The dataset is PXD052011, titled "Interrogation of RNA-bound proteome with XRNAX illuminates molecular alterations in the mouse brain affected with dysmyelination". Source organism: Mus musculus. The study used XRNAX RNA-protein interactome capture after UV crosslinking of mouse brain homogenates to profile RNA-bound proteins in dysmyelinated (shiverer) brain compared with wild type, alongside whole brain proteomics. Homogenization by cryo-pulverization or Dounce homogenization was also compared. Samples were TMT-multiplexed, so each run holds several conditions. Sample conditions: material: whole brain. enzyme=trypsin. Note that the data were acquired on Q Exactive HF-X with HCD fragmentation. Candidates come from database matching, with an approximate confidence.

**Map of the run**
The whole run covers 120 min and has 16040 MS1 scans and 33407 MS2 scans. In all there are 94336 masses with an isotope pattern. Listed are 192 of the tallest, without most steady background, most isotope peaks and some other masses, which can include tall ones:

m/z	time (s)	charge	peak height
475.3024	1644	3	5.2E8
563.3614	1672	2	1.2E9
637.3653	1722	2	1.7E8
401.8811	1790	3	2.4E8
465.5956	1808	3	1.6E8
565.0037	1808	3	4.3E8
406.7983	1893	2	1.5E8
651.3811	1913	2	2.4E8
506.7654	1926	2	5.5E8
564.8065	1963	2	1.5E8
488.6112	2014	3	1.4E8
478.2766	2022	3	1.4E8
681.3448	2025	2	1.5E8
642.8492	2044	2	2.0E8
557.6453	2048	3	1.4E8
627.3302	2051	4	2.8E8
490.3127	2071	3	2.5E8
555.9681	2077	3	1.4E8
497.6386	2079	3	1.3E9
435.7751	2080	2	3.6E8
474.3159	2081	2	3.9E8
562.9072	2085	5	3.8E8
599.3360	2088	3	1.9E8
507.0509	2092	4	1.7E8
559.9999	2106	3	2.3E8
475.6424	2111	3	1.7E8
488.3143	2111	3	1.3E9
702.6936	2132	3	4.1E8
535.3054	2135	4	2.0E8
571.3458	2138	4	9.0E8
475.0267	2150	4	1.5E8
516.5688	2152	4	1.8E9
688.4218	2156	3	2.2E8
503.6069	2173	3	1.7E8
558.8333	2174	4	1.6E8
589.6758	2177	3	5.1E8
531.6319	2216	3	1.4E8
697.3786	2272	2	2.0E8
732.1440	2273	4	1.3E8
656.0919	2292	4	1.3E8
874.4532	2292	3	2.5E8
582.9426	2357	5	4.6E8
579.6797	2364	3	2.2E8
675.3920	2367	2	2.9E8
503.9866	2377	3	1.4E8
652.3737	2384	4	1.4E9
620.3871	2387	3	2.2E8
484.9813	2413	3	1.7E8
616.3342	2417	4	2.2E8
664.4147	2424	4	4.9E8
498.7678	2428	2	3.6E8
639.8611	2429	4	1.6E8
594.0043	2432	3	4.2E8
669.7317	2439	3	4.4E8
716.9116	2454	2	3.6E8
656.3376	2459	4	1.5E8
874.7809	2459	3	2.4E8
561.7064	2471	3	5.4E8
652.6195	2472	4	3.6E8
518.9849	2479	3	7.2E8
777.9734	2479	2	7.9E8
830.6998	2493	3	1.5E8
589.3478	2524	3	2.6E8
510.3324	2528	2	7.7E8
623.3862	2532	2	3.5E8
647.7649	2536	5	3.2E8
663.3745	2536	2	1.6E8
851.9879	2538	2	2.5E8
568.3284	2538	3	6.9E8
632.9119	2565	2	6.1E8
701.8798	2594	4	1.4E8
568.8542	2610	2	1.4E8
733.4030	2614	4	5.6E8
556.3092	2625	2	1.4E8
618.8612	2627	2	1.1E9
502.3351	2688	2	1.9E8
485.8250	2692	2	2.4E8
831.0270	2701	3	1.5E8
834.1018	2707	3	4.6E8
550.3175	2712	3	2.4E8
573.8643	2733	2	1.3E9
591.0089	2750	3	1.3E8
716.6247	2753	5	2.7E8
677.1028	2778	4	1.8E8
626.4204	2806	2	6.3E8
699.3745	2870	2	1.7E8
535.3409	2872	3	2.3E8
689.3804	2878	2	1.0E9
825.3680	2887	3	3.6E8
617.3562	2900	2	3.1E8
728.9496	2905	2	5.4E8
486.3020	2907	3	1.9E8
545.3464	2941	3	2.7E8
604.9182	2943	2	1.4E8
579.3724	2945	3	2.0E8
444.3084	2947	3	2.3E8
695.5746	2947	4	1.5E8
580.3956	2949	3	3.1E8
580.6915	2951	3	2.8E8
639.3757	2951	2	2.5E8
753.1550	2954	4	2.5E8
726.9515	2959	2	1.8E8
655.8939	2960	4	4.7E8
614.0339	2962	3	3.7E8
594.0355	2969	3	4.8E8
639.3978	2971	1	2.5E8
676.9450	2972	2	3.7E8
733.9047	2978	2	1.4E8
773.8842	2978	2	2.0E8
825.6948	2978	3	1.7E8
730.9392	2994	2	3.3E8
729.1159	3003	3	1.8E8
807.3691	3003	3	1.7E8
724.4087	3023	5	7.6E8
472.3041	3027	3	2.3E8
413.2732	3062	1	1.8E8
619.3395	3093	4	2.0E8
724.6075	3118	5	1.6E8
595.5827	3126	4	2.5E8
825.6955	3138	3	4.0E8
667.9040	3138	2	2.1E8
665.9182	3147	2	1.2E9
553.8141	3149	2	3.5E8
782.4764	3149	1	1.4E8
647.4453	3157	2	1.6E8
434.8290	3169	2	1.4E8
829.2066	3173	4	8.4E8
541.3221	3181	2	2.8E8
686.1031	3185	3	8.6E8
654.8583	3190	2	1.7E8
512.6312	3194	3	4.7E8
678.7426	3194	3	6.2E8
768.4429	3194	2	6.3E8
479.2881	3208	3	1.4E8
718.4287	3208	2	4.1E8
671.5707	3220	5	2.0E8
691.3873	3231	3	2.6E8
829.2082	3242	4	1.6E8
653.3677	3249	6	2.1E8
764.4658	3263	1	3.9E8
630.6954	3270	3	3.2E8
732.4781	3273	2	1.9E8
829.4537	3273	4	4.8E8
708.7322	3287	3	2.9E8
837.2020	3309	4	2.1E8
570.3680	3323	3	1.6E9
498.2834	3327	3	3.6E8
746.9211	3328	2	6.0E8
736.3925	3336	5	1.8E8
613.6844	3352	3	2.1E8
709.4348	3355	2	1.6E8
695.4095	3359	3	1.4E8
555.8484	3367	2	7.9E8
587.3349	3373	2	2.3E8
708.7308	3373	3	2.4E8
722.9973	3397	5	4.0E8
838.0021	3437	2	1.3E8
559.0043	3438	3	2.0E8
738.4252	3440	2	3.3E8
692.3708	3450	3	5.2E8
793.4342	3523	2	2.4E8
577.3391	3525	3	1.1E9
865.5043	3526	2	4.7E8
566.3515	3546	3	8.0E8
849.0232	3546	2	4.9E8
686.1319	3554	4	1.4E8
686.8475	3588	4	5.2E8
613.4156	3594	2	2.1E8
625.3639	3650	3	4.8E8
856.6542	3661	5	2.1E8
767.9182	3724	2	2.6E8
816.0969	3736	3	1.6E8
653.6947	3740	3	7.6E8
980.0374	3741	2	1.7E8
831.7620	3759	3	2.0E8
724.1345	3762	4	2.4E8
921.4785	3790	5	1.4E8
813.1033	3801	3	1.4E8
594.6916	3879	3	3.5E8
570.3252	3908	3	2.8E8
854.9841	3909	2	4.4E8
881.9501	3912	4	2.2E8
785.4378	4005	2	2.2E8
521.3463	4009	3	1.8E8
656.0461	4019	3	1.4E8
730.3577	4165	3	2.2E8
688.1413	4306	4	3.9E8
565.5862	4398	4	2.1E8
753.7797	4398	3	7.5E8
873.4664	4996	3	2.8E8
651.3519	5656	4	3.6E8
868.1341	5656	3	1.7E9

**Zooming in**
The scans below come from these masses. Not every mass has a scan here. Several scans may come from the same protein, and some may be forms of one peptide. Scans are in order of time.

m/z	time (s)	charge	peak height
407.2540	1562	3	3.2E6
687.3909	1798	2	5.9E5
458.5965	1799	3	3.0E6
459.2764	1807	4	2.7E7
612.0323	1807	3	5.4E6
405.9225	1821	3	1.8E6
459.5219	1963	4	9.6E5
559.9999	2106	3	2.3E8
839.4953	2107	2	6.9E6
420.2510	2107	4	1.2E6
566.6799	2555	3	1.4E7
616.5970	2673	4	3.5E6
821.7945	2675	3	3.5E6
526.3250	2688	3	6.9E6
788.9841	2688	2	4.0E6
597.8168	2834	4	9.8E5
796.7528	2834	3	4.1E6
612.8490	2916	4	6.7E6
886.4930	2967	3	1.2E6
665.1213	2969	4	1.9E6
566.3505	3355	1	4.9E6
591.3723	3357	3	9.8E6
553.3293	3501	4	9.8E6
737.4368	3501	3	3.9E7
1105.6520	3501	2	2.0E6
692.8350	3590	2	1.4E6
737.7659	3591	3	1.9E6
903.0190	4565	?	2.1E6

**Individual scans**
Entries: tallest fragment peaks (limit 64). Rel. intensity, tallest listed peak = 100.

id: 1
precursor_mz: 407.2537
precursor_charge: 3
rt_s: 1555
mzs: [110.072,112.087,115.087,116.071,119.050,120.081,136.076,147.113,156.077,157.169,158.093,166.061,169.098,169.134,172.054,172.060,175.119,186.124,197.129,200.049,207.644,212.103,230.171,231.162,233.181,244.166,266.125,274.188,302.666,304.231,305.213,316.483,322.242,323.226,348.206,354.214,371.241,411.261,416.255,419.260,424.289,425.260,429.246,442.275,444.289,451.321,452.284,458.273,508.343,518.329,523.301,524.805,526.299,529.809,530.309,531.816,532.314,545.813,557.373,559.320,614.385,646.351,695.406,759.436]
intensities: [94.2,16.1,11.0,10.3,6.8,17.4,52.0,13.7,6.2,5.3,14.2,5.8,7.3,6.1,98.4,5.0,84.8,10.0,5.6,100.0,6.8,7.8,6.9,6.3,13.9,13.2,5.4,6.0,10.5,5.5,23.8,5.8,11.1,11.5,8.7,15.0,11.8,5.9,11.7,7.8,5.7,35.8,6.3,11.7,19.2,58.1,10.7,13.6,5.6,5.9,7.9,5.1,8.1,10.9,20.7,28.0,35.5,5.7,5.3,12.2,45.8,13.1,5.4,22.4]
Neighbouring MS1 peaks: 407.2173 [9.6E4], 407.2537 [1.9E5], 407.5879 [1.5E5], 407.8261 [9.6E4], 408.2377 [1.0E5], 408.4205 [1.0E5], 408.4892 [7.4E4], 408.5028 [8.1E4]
First choice: (+304.21)-RLSTSPVR
How sure: 99%
Close rivals: none found
Protein: Band 4.1-like protein 3 (Epb41l3, Q9WV92)
Assigned peaks:
Imm-R-NH3	112.09
y1-NH3	158.09
y1	175.12
y3++	186.12
b1++	231.16
y2	274.19
whole tag	305.21
y3-NH3	354.21
y3	371.24
b5-H2O++	416.26
b5++	425.26
y4	458.27
b2-NH3	557.37
y5	559.32
y6	646.35
y7	759.44

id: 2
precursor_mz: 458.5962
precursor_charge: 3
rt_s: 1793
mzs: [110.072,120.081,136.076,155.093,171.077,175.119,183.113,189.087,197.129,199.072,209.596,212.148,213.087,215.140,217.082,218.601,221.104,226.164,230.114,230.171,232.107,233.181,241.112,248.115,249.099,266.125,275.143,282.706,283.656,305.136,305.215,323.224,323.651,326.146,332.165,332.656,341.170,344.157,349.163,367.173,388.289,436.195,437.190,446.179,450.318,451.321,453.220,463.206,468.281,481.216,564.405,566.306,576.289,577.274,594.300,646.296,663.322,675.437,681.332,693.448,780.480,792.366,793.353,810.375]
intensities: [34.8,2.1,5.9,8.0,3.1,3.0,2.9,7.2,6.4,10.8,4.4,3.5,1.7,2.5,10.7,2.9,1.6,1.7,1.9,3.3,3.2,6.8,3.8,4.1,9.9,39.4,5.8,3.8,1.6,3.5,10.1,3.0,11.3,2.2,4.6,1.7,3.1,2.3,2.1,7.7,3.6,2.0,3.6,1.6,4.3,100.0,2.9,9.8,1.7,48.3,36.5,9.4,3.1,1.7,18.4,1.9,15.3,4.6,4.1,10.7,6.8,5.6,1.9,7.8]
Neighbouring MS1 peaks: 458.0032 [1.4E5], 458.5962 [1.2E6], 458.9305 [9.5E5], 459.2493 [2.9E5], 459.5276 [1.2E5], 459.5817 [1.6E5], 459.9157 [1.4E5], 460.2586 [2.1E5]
First choice: HQTNISELK(+304.21)
How sure: 99%
Close rivals: none found
Protein: Band 4.1-like protein 3 (Epb41l3, Q9WV92)
Assigned peaks:
Imm-H	110.07
internal SE-CO	189.09
internal SE-H2O	199.07
internal SE	217.08
y1++	226.16
internal QT	230.11
b4-H2O++	232.11
b4++	241.11
b2-H2O	248.12
b2-NH3	249.10
b2	266.13
y2++	282.71
whole tag	305.22
internal QTN-H2O	326.15
b6-H2O++	332.17
b6-NH3++	332.66
b6++	341.17
internal QTN	344.16
b3-H2O	349.16
b3	367.17
y1	451.32
a4	453.22
b4-H2O	463.21
b4	481.22
y2	564.41
a5	566.31
b5-H2O	576.29
b5-NH3	577.27
b5	594.30
b6-H2O	663.32
y3-H2O	675.44
b6	681.33
y3	693.45
y4	780.48
b7-H2O	792.37
b7-NH3	793.35
b7	810.38

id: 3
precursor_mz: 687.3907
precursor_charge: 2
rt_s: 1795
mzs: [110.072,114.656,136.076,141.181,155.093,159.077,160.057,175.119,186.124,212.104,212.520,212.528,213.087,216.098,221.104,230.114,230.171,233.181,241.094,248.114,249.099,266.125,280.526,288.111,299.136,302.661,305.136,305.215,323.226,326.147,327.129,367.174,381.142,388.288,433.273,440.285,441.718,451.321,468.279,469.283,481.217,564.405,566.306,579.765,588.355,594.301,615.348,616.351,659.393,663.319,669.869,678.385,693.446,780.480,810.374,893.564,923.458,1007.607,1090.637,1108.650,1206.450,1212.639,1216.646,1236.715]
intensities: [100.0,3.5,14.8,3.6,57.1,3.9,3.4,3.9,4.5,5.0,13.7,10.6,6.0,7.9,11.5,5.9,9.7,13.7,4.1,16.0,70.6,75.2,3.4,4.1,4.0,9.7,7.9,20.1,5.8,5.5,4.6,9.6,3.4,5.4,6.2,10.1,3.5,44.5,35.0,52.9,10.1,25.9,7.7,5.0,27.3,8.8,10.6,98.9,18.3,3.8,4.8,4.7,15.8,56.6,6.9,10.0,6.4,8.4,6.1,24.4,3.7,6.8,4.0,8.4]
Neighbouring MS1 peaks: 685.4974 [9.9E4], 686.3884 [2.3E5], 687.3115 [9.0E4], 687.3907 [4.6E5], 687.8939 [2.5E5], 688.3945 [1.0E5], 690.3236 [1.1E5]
Same neutral mass as scan 2, in a different charge state and at about the same time. Shared peaks include scan 2's b3, b4, b5, b7, y1, y2, y3 and y4.
First choice: HQTNISELK(+304.21)
How sure: 99%
Close rivals: none found
Protein: Band 4.1-like protein 3 (Epb41l3, Q9WV92)
Assigned peaks:
Imm-H	110.07
internal QT-H2O	212.10
internal TN	216.10
internal QT	230.11
b2-H2O	248.11
b2-NH3	249.10
b2	266.13
whole tag	305.22
b3	367.17
y1	451.32
b4	481.22
y2	564.41
a5	566.31
b5	594.30
b6-H2O	663.32
prec-H2O++	678.39
y3	693.45
y4	780.48
b7	810.37
y5	893.56
b8	923.46
y6	1007.61
y7-H2O	1090.64
y7	1108.65
y8	1236.72

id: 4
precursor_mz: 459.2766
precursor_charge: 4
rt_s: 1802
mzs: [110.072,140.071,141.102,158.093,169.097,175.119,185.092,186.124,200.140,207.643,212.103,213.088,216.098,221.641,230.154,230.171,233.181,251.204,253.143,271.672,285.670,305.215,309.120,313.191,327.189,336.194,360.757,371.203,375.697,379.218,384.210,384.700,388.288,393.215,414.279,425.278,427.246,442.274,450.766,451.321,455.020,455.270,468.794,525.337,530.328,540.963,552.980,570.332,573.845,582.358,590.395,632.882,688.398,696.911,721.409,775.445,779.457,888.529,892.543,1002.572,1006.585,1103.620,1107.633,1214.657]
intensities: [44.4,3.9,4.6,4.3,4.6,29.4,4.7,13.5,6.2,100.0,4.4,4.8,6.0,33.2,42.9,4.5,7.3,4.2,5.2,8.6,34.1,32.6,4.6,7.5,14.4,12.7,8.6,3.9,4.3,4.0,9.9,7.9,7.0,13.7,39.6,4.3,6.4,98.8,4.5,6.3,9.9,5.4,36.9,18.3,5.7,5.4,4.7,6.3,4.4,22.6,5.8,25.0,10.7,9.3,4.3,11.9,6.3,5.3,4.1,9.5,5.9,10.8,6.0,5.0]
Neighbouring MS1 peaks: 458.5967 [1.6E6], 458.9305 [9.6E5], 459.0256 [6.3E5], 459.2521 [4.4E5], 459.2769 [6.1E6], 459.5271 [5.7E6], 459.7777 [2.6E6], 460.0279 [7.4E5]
First choice: (+304.21)-HQTNISELK(+304.21)R
How sure: 99%
Close rivals: none found
Protein: Band 4.1-like protein 3 (Epb41l3, Q9WV92)
Assigned peaks:
Imm-H	110.07
y1-NH3	158.09
y1	175.12
internal TN	216.10
b1++	221.64
b2++	285.67
whole tag	305.22
b3-H2O++	327.19
b3++	336.19
y3++	360.76
b4-H2O++	384.21
b4-NH3++	384.70
b4++	393.22
a1	414.28
y4++	425.28
b1	442.27
prec-NH3++++	455.02
prec-NH3++++ 13C	455.27
y5++	468.79
y6++	525.34
b2	570.33
y7-NH3++	573.85
y7++	582.36
y2-NH3	590.40
y8++	632.88
y9-NH3++	688.40
y9++	696.91

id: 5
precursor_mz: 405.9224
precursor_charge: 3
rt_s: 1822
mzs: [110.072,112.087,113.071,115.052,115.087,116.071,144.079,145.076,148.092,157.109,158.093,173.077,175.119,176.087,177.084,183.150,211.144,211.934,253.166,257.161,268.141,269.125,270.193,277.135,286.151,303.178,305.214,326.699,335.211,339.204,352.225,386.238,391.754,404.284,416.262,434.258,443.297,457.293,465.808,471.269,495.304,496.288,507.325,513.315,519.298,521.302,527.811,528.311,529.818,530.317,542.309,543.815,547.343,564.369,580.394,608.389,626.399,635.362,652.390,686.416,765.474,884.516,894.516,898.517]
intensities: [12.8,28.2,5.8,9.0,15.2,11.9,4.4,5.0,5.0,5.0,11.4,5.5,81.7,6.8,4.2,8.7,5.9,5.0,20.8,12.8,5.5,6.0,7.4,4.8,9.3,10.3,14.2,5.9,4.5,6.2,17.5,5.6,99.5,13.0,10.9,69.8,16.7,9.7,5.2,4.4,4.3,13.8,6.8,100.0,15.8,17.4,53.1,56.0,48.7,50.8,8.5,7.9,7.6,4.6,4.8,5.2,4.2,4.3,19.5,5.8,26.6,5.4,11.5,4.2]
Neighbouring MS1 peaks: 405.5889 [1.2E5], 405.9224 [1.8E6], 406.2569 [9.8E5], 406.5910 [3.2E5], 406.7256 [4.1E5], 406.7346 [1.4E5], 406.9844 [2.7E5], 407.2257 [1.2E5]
First choice: (+304.21)-EIRPLQR
How sure: 99%
Close rivals: none found
Protein: DmX-like protein 1 (Dmxl1, Q6PNC0)
Assigned peaks:
Imm-R-NH3	112.09
y1-H2O	157.11
y1-NH3	158.09
y1	175.12
internal PL-CO	183.15
internal PL	211.14
y4++	257.16
internal IR	270.19
y2-NH3	286.15
y2	303.18
whole tag	305.21
y5-NH3++	326.70
y5++	335.21
internal PLQ	339.20
b3++	352.23
y6++	391.75
y3	416.26
b1	434.26
b5++	457.29
y4-H2O	495.30
y4-NH3	496.29
y4	513.32
b2	547.34
y5-NH3	652.39
b3-NH3	686.42
y6-NH3	765.47

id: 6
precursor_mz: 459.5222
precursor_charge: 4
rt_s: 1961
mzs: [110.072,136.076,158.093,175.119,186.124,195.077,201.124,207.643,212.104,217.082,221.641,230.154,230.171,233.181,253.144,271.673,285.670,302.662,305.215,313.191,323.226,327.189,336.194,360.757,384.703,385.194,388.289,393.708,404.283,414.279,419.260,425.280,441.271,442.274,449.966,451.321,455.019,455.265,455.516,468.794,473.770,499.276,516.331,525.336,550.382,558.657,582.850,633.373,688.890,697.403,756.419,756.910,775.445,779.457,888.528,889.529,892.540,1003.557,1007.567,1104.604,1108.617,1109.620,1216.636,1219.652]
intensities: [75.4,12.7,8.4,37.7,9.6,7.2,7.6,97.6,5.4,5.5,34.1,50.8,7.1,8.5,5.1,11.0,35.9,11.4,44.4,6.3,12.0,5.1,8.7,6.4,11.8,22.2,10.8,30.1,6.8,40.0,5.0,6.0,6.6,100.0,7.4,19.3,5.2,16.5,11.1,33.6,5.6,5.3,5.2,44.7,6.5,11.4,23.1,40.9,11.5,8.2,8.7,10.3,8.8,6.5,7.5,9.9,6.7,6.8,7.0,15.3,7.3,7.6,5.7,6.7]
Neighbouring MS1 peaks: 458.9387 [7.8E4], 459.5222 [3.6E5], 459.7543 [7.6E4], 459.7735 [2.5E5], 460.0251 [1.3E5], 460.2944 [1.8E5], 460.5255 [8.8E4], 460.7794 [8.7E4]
Against scan 4, the neutral mass is about 0.98 Da heavier. Shared peaks include that scan's b1++, b2++, b3++, y1, y3++, y4++, y5++ and y6++. Moved by the same mass, divided by the ion's charge: that scan's b4++ to 393.71, y7++ to 582.85, y8++ to 633.37, y9++ to 697.40.
First choice: (+304.21)-HQTN(+0.98)ISELK(+304.21)R
How sure: 99%
Close rivals: none found
Protein: Band 4.1-like protein 3 (Epb41l3, Q9WV92)
Assigned peaks:
Imm-H	110.07
y1-NH3	158.09
y1	175.12
internal IS	201.12
internal TN(+0.98)	217.08
b1++	221.64
b2++	285.67
whole tag	305.22
b3-H2O++	327.19
b3++	336.19
y3++	360.76
b4-H2O++	384.70
b4-NH3++	385.19
b4++	393.71
a1	414.28
y4++	425.28
b1	442.27
prec-H2O++++	455.02
prec-NH3++++	455.27
prec-NH3++++ 13C	455.52
y5++	468.79
y6-H2O++	516.33
y6++	525.34
y7++	582.85
y8++	633.37
y9-NH3++	688.89
y9++	697.40

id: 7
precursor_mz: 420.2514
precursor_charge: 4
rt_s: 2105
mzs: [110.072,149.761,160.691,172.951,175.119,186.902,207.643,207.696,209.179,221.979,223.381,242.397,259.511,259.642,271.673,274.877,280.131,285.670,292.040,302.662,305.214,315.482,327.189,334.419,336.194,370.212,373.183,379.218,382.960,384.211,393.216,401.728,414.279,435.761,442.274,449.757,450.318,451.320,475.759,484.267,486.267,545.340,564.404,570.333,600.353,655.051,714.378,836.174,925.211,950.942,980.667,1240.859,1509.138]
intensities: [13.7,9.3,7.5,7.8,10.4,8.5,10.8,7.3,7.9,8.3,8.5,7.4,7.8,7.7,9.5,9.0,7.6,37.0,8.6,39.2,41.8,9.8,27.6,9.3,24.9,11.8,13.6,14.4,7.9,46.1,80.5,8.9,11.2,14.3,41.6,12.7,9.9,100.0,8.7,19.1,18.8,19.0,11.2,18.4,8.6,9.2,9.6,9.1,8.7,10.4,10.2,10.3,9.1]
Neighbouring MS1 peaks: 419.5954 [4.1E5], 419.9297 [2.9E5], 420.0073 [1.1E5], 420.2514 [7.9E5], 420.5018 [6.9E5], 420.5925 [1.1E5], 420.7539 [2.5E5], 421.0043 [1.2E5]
Compared with scan 3, this peptide measures about 304.21 Da heavier. Shared peaks include that scan's y1 and y2. Shifted by that mass: scan 3's b2 to 570.33.
First choice: (+304.21)-HQTNISELK(+304.21)
How sure: 99%
Close rivals: none found
Protein: Band 4.1-like protein 3 (Epb41l3, Q9WV92)
Assigned peaks:
Imm-H	110.07
b2++	285.67
whole tag	305.21
b3-H2O++	327.19
b3++	336.19
b4-H2O++	384.21
b4++	393.22
a1	414.28
b1	442.27
b5++	449.76
y1	451.32
b6-H2O++	484.27
y2	564.40
b2	570.33

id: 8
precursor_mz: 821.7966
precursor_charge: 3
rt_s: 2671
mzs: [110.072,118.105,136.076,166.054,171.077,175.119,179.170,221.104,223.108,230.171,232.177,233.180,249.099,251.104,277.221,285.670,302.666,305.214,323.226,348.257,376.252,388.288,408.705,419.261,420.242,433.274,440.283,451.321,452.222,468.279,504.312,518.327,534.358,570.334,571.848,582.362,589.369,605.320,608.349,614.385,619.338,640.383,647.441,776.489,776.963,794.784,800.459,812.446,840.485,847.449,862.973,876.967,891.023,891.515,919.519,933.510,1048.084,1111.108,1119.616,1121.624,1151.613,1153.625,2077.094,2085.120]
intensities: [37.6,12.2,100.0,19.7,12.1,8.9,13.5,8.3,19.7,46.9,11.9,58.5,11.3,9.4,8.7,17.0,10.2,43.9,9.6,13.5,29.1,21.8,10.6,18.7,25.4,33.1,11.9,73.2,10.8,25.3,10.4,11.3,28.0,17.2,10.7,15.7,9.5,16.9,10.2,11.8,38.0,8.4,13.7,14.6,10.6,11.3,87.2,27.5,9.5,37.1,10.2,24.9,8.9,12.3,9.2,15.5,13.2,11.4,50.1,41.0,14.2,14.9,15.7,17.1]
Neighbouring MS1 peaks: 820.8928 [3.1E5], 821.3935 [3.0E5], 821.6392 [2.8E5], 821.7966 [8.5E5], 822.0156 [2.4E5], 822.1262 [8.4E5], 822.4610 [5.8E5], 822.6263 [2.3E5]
First choice: (+304.21)-AQDLDK(+304.21)TQDELM(+15.99)K(+304.21)
How sure: 99%
Close rivals: none found
Protein: Band 4.1-like protein 3 (Epb41l3, Q9WV92)
Assigned peaks:
whole tag	305.21
a1	348.26
b1	376.25
y1	451.32
b2	504.31
y2-CH4SO	534.36
b3	619.34
b6++	640.38
y3-CH4SO	647.44
y4-CH4SO	776.49
prec-CH4SO+++	800.46
b9++	812.45
y4	840.49
b5	847.45
b10++	876.97
y5-CH4SO	891.52
b11++	933.51

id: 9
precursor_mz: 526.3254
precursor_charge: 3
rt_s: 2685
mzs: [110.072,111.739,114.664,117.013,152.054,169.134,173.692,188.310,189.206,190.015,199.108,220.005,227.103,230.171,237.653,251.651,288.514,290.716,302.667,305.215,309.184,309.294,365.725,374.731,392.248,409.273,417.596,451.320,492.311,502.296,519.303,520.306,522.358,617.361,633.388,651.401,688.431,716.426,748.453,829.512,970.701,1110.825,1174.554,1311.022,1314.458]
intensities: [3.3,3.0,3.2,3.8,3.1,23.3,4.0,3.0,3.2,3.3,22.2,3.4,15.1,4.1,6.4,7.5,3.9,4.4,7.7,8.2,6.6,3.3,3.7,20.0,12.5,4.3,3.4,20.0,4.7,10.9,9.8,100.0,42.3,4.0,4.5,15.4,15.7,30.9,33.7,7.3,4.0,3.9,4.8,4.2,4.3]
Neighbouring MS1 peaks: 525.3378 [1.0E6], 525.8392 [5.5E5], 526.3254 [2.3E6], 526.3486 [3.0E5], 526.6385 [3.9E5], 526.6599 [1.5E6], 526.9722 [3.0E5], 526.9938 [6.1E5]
First choice: (+304.21)-SQPVLPEAK(+304.21)
How sure: 99%
Close rivals: none found
Protein: Chromodomain-helicase-DNA-binding protein 2 (Chd2, E9PZM4)
Assigned peaks:
internal PE-CO	199.11
internal PE	227.10
whole tag	305.22
y4-H2O++	365.73
y4++	374.73
b1	392.25
y1	451.32
a2	492.31
b2-H2O	502.30
b2	520.31
y2	522.36
b3	617.36
y3-H2O	633.39
y3	651.40
a4	688.43
b4	716.43
y4	748.45
b5	829.51

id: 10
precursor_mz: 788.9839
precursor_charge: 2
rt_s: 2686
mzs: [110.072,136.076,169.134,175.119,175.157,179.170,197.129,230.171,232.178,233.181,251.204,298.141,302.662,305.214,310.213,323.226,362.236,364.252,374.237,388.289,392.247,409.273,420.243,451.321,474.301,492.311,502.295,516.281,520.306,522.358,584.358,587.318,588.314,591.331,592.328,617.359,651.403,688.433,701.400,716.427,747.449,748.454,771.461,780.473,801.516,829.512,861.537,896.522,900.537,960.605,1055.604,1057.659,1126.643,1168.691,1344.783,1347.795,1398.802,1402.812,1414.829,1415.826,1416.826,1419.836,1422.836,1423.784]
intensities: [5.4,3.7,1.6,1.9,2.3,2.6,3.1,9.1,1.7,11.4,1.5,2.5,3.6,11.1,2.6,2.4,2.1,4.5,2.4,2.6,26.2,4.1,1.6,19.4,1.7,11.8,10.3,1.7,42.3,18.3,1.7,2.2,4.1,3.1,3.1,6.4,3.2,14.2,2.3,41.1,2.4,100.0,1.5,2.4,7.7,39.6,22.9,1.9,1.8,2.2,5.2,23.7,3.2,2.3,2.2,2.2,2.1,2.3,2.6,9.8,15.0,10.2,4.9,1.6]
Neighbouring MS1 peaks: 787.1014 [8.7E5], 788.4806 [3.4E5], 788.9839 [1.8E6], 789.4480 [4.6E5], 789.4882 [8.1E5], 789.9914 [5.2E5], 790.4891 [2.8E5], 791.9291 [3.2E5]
The same neutral mass as scan 9, at another charge and at about the same time. Recurring here: that scan's b2, b3, b4, b5, y1, y2, y3 and y4.
First choice: (+304.21)-SQPVLPEAK(+304.21)
How sure: 99%
Close rivals: none found
Protein: Chromodomain-helicase-DNA-binding protein 2 (Chd2, E9PZM4)
Assigned peaks:
internal PV-CO	169.13
internal PV	197.13
internal PEA	298.14
whole tag	305.21
internal PVL	310.21
a1	364.25
b1	392.25
y1	451.32
a2	492.31
b2-H2O	502.30
b2	520.31
y2	522.36
y8-H2O++	584.36
b3	617.36
y3	651.40
a4	688.43
b4	716.43
y4	748.45
prec-NH3++	780.47
a5	801.52
b5	829.51
y5	861.54
y6	960.61
b7	1055.60
y7	1057.66
b8	1126.64
y8-NH3	1168.69

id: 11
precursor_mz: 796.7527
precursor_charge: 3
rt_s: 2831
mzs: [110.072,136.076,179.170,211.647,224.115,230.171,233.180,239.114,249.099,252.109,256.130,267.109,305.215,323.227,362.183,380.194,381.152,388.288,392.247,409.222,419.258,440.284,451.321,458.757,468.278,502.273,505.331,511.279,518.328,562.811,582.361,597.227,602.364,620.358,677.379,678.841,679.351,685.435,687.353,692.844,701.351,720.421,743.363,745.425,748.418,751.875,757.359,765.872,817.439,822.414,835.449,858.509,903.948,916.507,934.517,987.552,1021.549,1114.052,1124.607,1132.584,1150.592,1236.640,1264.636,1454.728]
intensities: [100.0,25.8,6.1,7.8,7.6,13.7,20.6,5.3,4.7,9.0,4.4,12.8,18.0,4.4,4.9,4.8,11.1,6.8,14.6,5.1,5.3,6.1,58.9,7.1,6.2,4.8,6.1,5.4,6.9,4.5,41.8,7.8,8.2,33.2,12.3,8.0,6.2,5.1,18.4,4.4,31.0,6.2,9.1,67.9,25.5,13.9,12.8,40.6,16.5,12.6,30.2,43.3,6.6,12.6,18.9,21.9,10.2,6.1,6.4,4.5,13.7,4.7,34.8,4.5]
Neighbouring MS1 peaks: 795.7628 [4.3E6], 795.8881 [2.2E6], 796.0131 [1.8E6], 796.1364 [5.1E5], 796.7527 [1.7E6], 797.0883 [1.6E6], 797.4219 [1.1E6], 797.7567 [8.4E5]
First choice: (+304.21)-SLDGASVSENHEIYMK(+304.21)
How sure: 99%
Close rivals: none found
Protein: Band 4.1-like protein 3 (Epb41l3, Q9WV92)
Assigned peaks:
Imm-H	110.07
Imm-Y	136.08
internal NH-CO	224.12
internal HE-CO	239.11
internal HE-H2O	249.10
internal NH	252.11
internal HE	267.11
whole tag	305.22
internal HEI-H2O	362.18
internal HEI	380.19
internal ENH	381.15
b1	392.25
y1	451.32
b2	505.33
y6++	562.81
y2	582.36
b3	620.36
b4	677.38
b11-NH3++	692.84
b11++	701.35
a5	720.42
y3	745.43
b5	748.42
b12-NH3++	757.36
b12++	765.87
b6-H2O	817.44
b13++	822.41
b6	835.45
y4	858.51
b14++	903.95
b7-H2O	916.51
b7	934.52
y5	987.55
b8	1021.55
y6	1124.61
b9-H2O	1132.58
b9	1150.59
a10	1236.64
b10	1264.64
y9	1454.73

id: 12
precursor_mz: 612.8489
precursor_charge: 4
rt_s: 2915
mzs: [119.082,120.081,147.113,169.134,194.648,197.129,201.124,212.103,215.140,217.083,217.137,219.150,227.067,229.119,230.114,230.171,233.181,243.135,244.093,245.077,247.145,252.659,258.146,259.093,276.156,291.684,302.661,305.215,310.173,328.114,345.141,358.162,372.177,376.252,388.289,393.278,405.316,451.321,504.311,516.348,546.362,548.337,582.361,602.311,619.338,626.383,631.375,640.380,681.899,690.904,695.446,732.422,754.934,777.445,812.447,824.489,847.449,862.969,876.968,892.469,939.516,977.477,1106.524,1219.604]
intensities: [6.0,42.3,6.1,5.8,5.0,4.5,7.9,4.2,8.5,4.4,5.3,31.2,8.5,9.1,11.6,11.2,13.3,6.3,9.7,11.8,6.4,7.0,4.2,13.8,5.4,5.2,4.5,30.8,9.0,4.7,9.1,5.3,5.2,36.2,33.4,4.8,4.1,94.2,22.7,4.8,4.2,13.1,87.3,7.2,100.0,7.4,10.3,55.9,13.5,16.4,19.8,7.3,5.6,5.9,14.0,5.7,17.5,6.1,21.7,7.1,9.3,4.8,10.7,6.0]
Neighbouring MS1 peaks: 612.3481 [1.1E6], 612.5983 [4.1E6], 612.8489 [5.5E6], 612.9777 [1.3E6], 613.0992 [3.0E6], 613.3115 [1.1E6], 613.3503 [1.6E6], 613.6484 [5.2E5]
First choice: (+304.21)-AQDLDK(+304.21)TQDELMK(+304.21) selected as M+1
How sure: 99%
Close rivals: none found
Protein: Band 4.1-like protein 3 (Epb41l3, Q9WV92)
Assigned peaks:
internal DL-CO	201.12
internal TQ-H2O	212.10
internal EL-CO	215.14
internal DE-CO	217.08
internal DE-H2O	227.07
internal DL	229.12
internal TQ	230.11
internal EL	243.14
internal QD	244.09
internal DE	245.08
y2++	291.68
whole tag	305.22
internal TQD	345.14
internal DEL	358.16
b1	376.25
y1	451.32
b2	504.31
internal DK(+304.21)	548.34
y2	582.36
b3-NH3	602.31
b3	619.34
b6-H2O++	631.38
b6++	640.38
b7-H2O++	681.90
b7++	690.90
y3	695.45
b4	732.42
b8++	754.93
internal DK(+304.21)TQ	777.45
b9++	812.45
y4	824.49
b5	847.45
b10++	876.97
y5	939.52

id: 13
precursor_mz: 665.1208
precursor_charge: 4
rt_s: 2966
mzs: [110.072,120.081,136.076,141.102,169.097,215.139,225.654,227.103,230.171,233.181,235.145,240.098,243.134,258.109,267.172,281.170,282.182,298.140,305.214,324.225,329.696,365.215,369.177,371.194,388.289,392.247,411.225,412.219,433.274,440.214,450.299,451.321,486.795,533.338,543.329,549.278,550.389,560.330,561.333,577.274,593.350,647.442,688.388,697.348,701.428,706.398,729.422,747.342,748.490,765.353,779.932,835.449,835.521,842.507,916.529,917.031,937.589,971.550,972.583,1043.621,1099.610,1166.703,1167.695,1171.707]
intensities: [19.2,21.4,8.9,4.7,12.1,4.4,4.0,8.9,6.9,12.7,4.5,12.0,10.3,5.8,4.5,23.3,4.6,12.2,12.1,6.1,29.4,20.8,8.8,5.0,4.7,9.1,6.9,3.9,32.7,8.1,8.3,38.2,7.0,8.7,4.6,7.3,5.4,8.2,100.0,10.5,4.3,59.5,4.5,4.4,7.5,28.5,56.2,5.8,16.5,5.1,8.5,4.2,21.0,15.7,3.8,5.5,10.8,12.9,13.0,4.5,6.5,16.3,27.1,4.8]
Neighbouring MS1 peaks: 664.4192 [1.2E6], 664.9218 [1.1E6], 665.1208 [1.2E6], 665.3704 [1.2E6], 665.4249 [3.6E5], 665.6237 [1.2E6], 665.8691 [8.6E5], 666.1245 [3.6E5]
First choice: (+304.21)-QQPALEQFPEAAAHSTPVK(+304.21)
How sure: 99%
Close rivals: none found
Protein: Band 4.1-like protein 3 (Epb41l3, Q9WV92)
Assigned peaks:
Imm-H	110.07
Imm-F	120.08
internal PA-CO	141.10
internal PA	169.10
internal LE-CO	215.14
internal PE	227.10
internal EQ-H2O	240.10
internal LE	243.13
internal EQ	258.11
internal PAL	282.18
internal PEA	298.14
whole tag	305.21
y3++	324.23
internal PEAA	369.18
internal LEQ	371.19
internal PALE	411.23
b1	433.27
internal PEAAA	440.21
y1	451.32
y6++	486.80
a2	533.34
y2	550.39
b2	561.33
internal PEAAAH	577.27
y9++	593.35
y3	647.44
a4	701.43
y11++	706.40
b4	729.42
y4	748.49
y12++	779.93
y13-NH3++	835.45
y5	835.52
b5	842.51
b6	971.55
y6	972.58
y7	1043.62
b7	1099.61

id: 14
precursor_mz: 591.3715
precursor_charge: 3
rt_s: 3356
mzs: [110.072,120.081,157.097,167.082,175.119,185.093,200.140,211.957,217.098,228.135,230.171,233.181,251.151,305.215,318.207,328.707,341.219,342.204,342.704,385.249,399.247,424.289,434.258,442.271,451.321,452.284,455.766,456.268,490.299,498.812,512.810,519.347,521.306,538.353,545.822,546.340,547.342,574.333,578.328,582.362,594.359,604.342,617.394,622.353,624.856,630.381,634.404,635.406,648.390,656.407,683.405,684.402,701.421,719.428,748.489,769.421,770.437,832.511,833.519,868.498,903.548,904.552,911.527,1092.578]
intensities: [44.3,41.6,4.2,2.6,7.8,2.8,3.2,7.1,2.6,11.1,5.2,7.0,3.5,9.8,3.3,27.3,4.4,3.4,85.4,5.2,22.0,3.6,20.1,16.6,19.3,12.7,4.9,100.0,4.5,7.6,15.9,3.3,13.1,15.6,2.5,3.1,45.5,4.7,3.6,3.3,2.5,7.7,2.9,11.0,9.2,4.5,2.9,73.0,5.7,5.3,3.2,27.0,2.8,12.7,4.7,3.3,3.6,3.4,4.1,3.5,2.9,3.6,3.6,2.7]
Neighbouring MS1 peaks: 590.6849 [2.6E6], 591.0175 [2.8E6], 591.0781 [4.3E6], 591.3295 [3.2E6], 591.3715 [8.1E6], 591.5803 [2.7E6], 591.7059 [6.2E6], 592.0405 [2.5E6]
First choice: (+304.21)-ELHINLIPSK(+304.21)
How sure: 99%
Close rivals: none found
Protein: Heat shock protein HSP 90-alpha (Hsp90aa1, P07901)
Assigned peaks:
Imm-H	110.07
internal PS-CO	157.10
internal PS-H2O	167.08
internal PS	185.09
internal IN-CO	200.14
internal IN	228.14
internal LH	251.15
whole tag	305.22
y3++	318.21
internal INL	341.22
b3++	342.70
b4++	399.25
b1	434.26
y1	451.32
b5++	456.27
b6++	512.81
a2	519.35
y2	538.35
b2	547.34
y3-H2O	617.39
y3	635.41
a3	656.41
b3	684.40
y4	748.49
b5	911.53
Likely co-fragmented peptide: (+304.21)-EITALAPSTMK(+304.21) (3+, m/z 590.68): y2 582.36, b3 648.39, y3 683.41, b4 719.43, y4 770.44, b5 832.51, b6 903.55

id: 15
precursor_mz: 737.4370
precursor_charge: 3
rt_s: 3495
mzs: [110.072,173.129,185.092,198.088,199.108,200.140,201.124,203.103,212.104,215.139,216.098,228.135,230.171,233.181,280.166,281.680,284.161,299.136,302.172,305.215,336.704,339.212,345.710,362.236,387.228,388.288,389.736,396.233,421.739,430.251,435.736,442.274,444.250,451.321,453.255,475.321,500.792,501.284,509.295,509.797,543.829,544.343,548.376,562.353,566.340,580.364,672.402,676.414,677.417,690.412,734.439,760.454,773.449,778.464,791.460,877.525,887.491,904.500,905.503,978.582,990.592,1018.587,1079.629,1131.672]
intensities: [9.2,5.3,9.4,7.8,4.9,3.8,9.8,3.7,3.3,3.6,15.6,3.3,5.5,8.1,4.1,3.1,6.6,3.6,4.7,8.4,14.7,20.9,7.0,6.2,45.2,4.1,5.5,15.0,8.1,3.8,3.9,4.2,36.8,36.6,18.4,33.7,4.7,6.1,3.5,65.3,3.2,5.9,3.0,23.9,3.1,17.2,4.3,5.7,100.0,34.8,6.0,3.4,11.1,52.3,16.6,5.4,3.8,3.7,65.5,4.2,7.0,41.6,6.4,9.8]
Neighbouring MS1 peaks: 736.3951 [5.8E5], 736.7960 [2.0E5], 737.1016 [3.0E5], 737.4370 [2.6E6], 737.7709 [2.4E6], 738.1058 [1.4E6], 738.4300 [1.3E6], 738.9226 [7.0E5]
First choice: (+304.21)-GISQTNLITTVTPEK(+304.21)
How sure: 99%
Close rivals: none found
Protein: Band 4.1-like protein 3 (Epb41l3, Q9WV92)
Assigned peaks:
internal IS-CO	173.13
internal TT-H2O	185.09
internal SQ-H2O	198.09
internal TP	199.11
internal NL-CO	200.14
internal IS	201.12
internal TT	203.10
internal IT	215.14
internal SQ	216.10
internal NL	228.14
y2-H2O++	281.68
internal TTV-H2O	284.16
internal TTV	302.17
whole tag	305.22
y3++	339.21
b1	362.24
y4++	389.74
y1	451.32
b2	475.32
b3-H2O	544.34
b3	562.35
y2	580.36
b4-H2O	672.40
y3	677.42
b4	690.41
y4-H2O	760.45
b5-H2O	773.45
y4	778.46
b5	791.46
y5	877.53
b6-H2O	887.49
b6	905.50
y6	978.58
a7	990.59
b7	1018.59
y7	1079.63
b8	1131.67

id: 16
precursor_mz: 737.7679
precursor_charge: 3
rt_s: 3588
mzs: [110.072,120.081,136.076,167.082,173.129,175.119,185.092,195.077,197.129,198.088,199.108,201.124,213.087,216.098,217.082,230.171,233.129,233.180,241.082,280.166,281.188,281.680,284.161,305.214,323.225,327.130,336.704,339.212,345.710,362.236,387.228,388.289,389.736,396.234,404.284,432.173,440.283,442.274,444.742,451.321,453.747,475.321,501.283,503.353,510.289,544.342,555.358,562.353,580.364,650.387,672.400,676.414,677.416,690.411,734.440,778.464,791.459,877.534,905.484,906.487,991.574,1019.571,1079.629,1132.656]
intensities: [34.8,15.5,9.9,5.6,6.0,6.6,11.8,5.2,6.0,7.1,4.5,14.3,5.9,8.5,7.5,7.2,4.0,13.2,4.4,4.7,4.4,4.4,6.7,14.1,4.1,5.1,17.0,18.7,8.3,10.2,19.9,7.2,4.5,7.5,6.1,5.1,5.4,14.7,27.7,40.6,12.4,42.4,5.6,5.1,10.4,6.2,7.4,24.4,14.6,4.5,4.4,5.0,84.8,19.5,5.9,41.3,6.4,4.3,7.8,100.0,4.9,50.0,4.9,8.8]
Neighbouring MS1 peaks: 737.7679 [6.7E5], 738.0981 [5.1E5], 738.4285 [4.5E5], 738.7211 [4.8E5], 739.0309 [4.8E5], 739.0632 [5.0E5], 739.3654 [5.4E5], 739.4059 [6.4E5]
Compared with scan 15, this peptide measures about 0.99 Da heavier. Shared peaks include that scan's y1, y2, y3, y3++, y4, y4++, y5 and y7. Moved by the same mass: that scan's b6 to 906.49, b7 to 1019.57, b8 to 1132.66.
First choice: (+304.21)-GISQTN(+0.98)LITTVTPEK(+304.21)
How sure: 99%
Close rivals: none found
Protein: Band 4.1-like protein 3 (Epb41l3, Q9WV92)
Assigned peaks:
internal IS-CO	173.13
internal SQ-H2O	198.09
internal TP	199.11
internal IS	201.12
internal SQ	216.10
internal TN(+0.98)	217.08
y2-H2O++	281.68
whole tag	305.21
y3++	339.21
b1	362.24
y4++	389.74
internal SQTN(+0.98)	432.17
y1	451.32
b2	475.32
b3-H2O	544.34
b3	562.35
y2	580.36
b4-H2O	672.40
y3	677.42
b4	690.41
y4	778.46
b5	791.46
y5	877.53
b6	906.49
a7	991.57
b7	1019.57
y7	1079.63
b8	1132.66

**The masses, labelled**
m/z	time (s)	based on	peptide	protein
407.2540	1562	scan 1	(+304.21)-RLSTSPVR	Epb41l3
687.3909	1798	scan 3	HQTNISELK(+304.21)	Epb41l3
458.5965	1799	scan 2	HQTNISELK(+304.21)	Epb41l3
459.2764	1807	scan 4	(+304.21)-HQTNISELK(+304.21)R	Epb41l3
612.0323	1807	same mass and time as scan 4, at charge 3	(+304.21)-HQTNISELK(+304.21)R	Epb41l3
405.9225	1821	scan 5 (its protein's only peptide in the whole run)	(+304.21)-EIRPLQR	Dmxl1 (rests on one peptide)
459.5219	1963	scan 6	(+304.21)-HQTN(+0.98)ISELK(+304.21)R	Epb41l3
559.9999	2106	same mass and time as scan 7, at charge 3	(+304.21)-HQTNISELK(+304.21)	Epb41l3
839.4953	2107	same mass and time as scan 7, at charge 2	(+304.21)-HQTNISELK(+304.21)	Epb41l3
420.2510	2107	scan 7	(+304.21)-HQTNISELK(+304.21)	Epb41l3
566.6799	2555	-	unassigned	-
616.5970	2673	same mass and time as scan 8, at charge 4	(+304.21)-AQDLDK(+304.21)TQDELM(+15.99)K(+304.21)	Epb41l3
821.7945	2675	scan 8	(+304.21)-AQDLDK(+304.21)TQDELM(+15.99)K(+304.21)	Epb41l3
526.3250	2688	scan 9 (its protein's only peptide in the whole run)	(+304.21)-SQPVLPEAK(+304.21)	Chd2 (rests on one peptide)
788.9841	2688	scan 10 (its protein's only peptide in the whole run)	(+304.21)-SQPVLPEAK(+304.21)	Chd2 (rests on one peptide)
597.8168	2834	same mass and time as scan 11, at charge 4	(+304.21)-SLDGASVSENHEIYMK(+304.21)	Epb41l3
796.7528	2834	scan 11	(+304.21)-SLDGASVSENHEIYMK(+304.21)	Epb41l3
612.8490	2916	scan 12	(+304.21)-AQDLDK(+304.21)TQDELMK(+304.21) selected as M+1	Epb41l3
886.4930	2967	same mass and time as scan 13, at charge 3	(+304.21)-QQPALEQFPEAAAHSTPVK(+304.21)	Epb41l3
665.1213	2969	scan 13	(+304.21)-QQPALEQFPEAAAHSTPVK(+304.21)	Epb41l3
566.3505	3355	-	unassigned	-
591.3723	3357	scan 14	(+304.21)-ELHINLIPSK(+304.21)	Hsp90aa1
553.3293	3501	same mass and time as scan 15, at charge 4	(+304.21)-GISQTNLITTVTPEK(+304.21)	Epb41l3
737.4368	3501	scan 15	(+304.21)-GISQTNLITTVTPEK(+304.21)	Epb41l3
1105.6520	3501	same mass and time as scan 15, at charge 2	(+304.21)-GISQTNLITTVTPEK(+304.21)	Epb41l3
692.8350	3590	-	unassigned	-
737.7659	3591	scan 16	(+304.21)-GISQTN(+0.98)LITTVTPEK(+304.21)	Epb41l3
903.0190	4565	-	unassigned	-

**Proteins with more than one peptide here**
- Scans 1, 2, 3, 4, 6, 7, 8, 11, 12, 13, 15 and 16: 7 peptides of Band 4.1-like protein 3 (Epb41l3, Q9WV92). These scans cover residues 49-67, 451-466, 484-498, 557-579 and 597-604 of its 929 residues.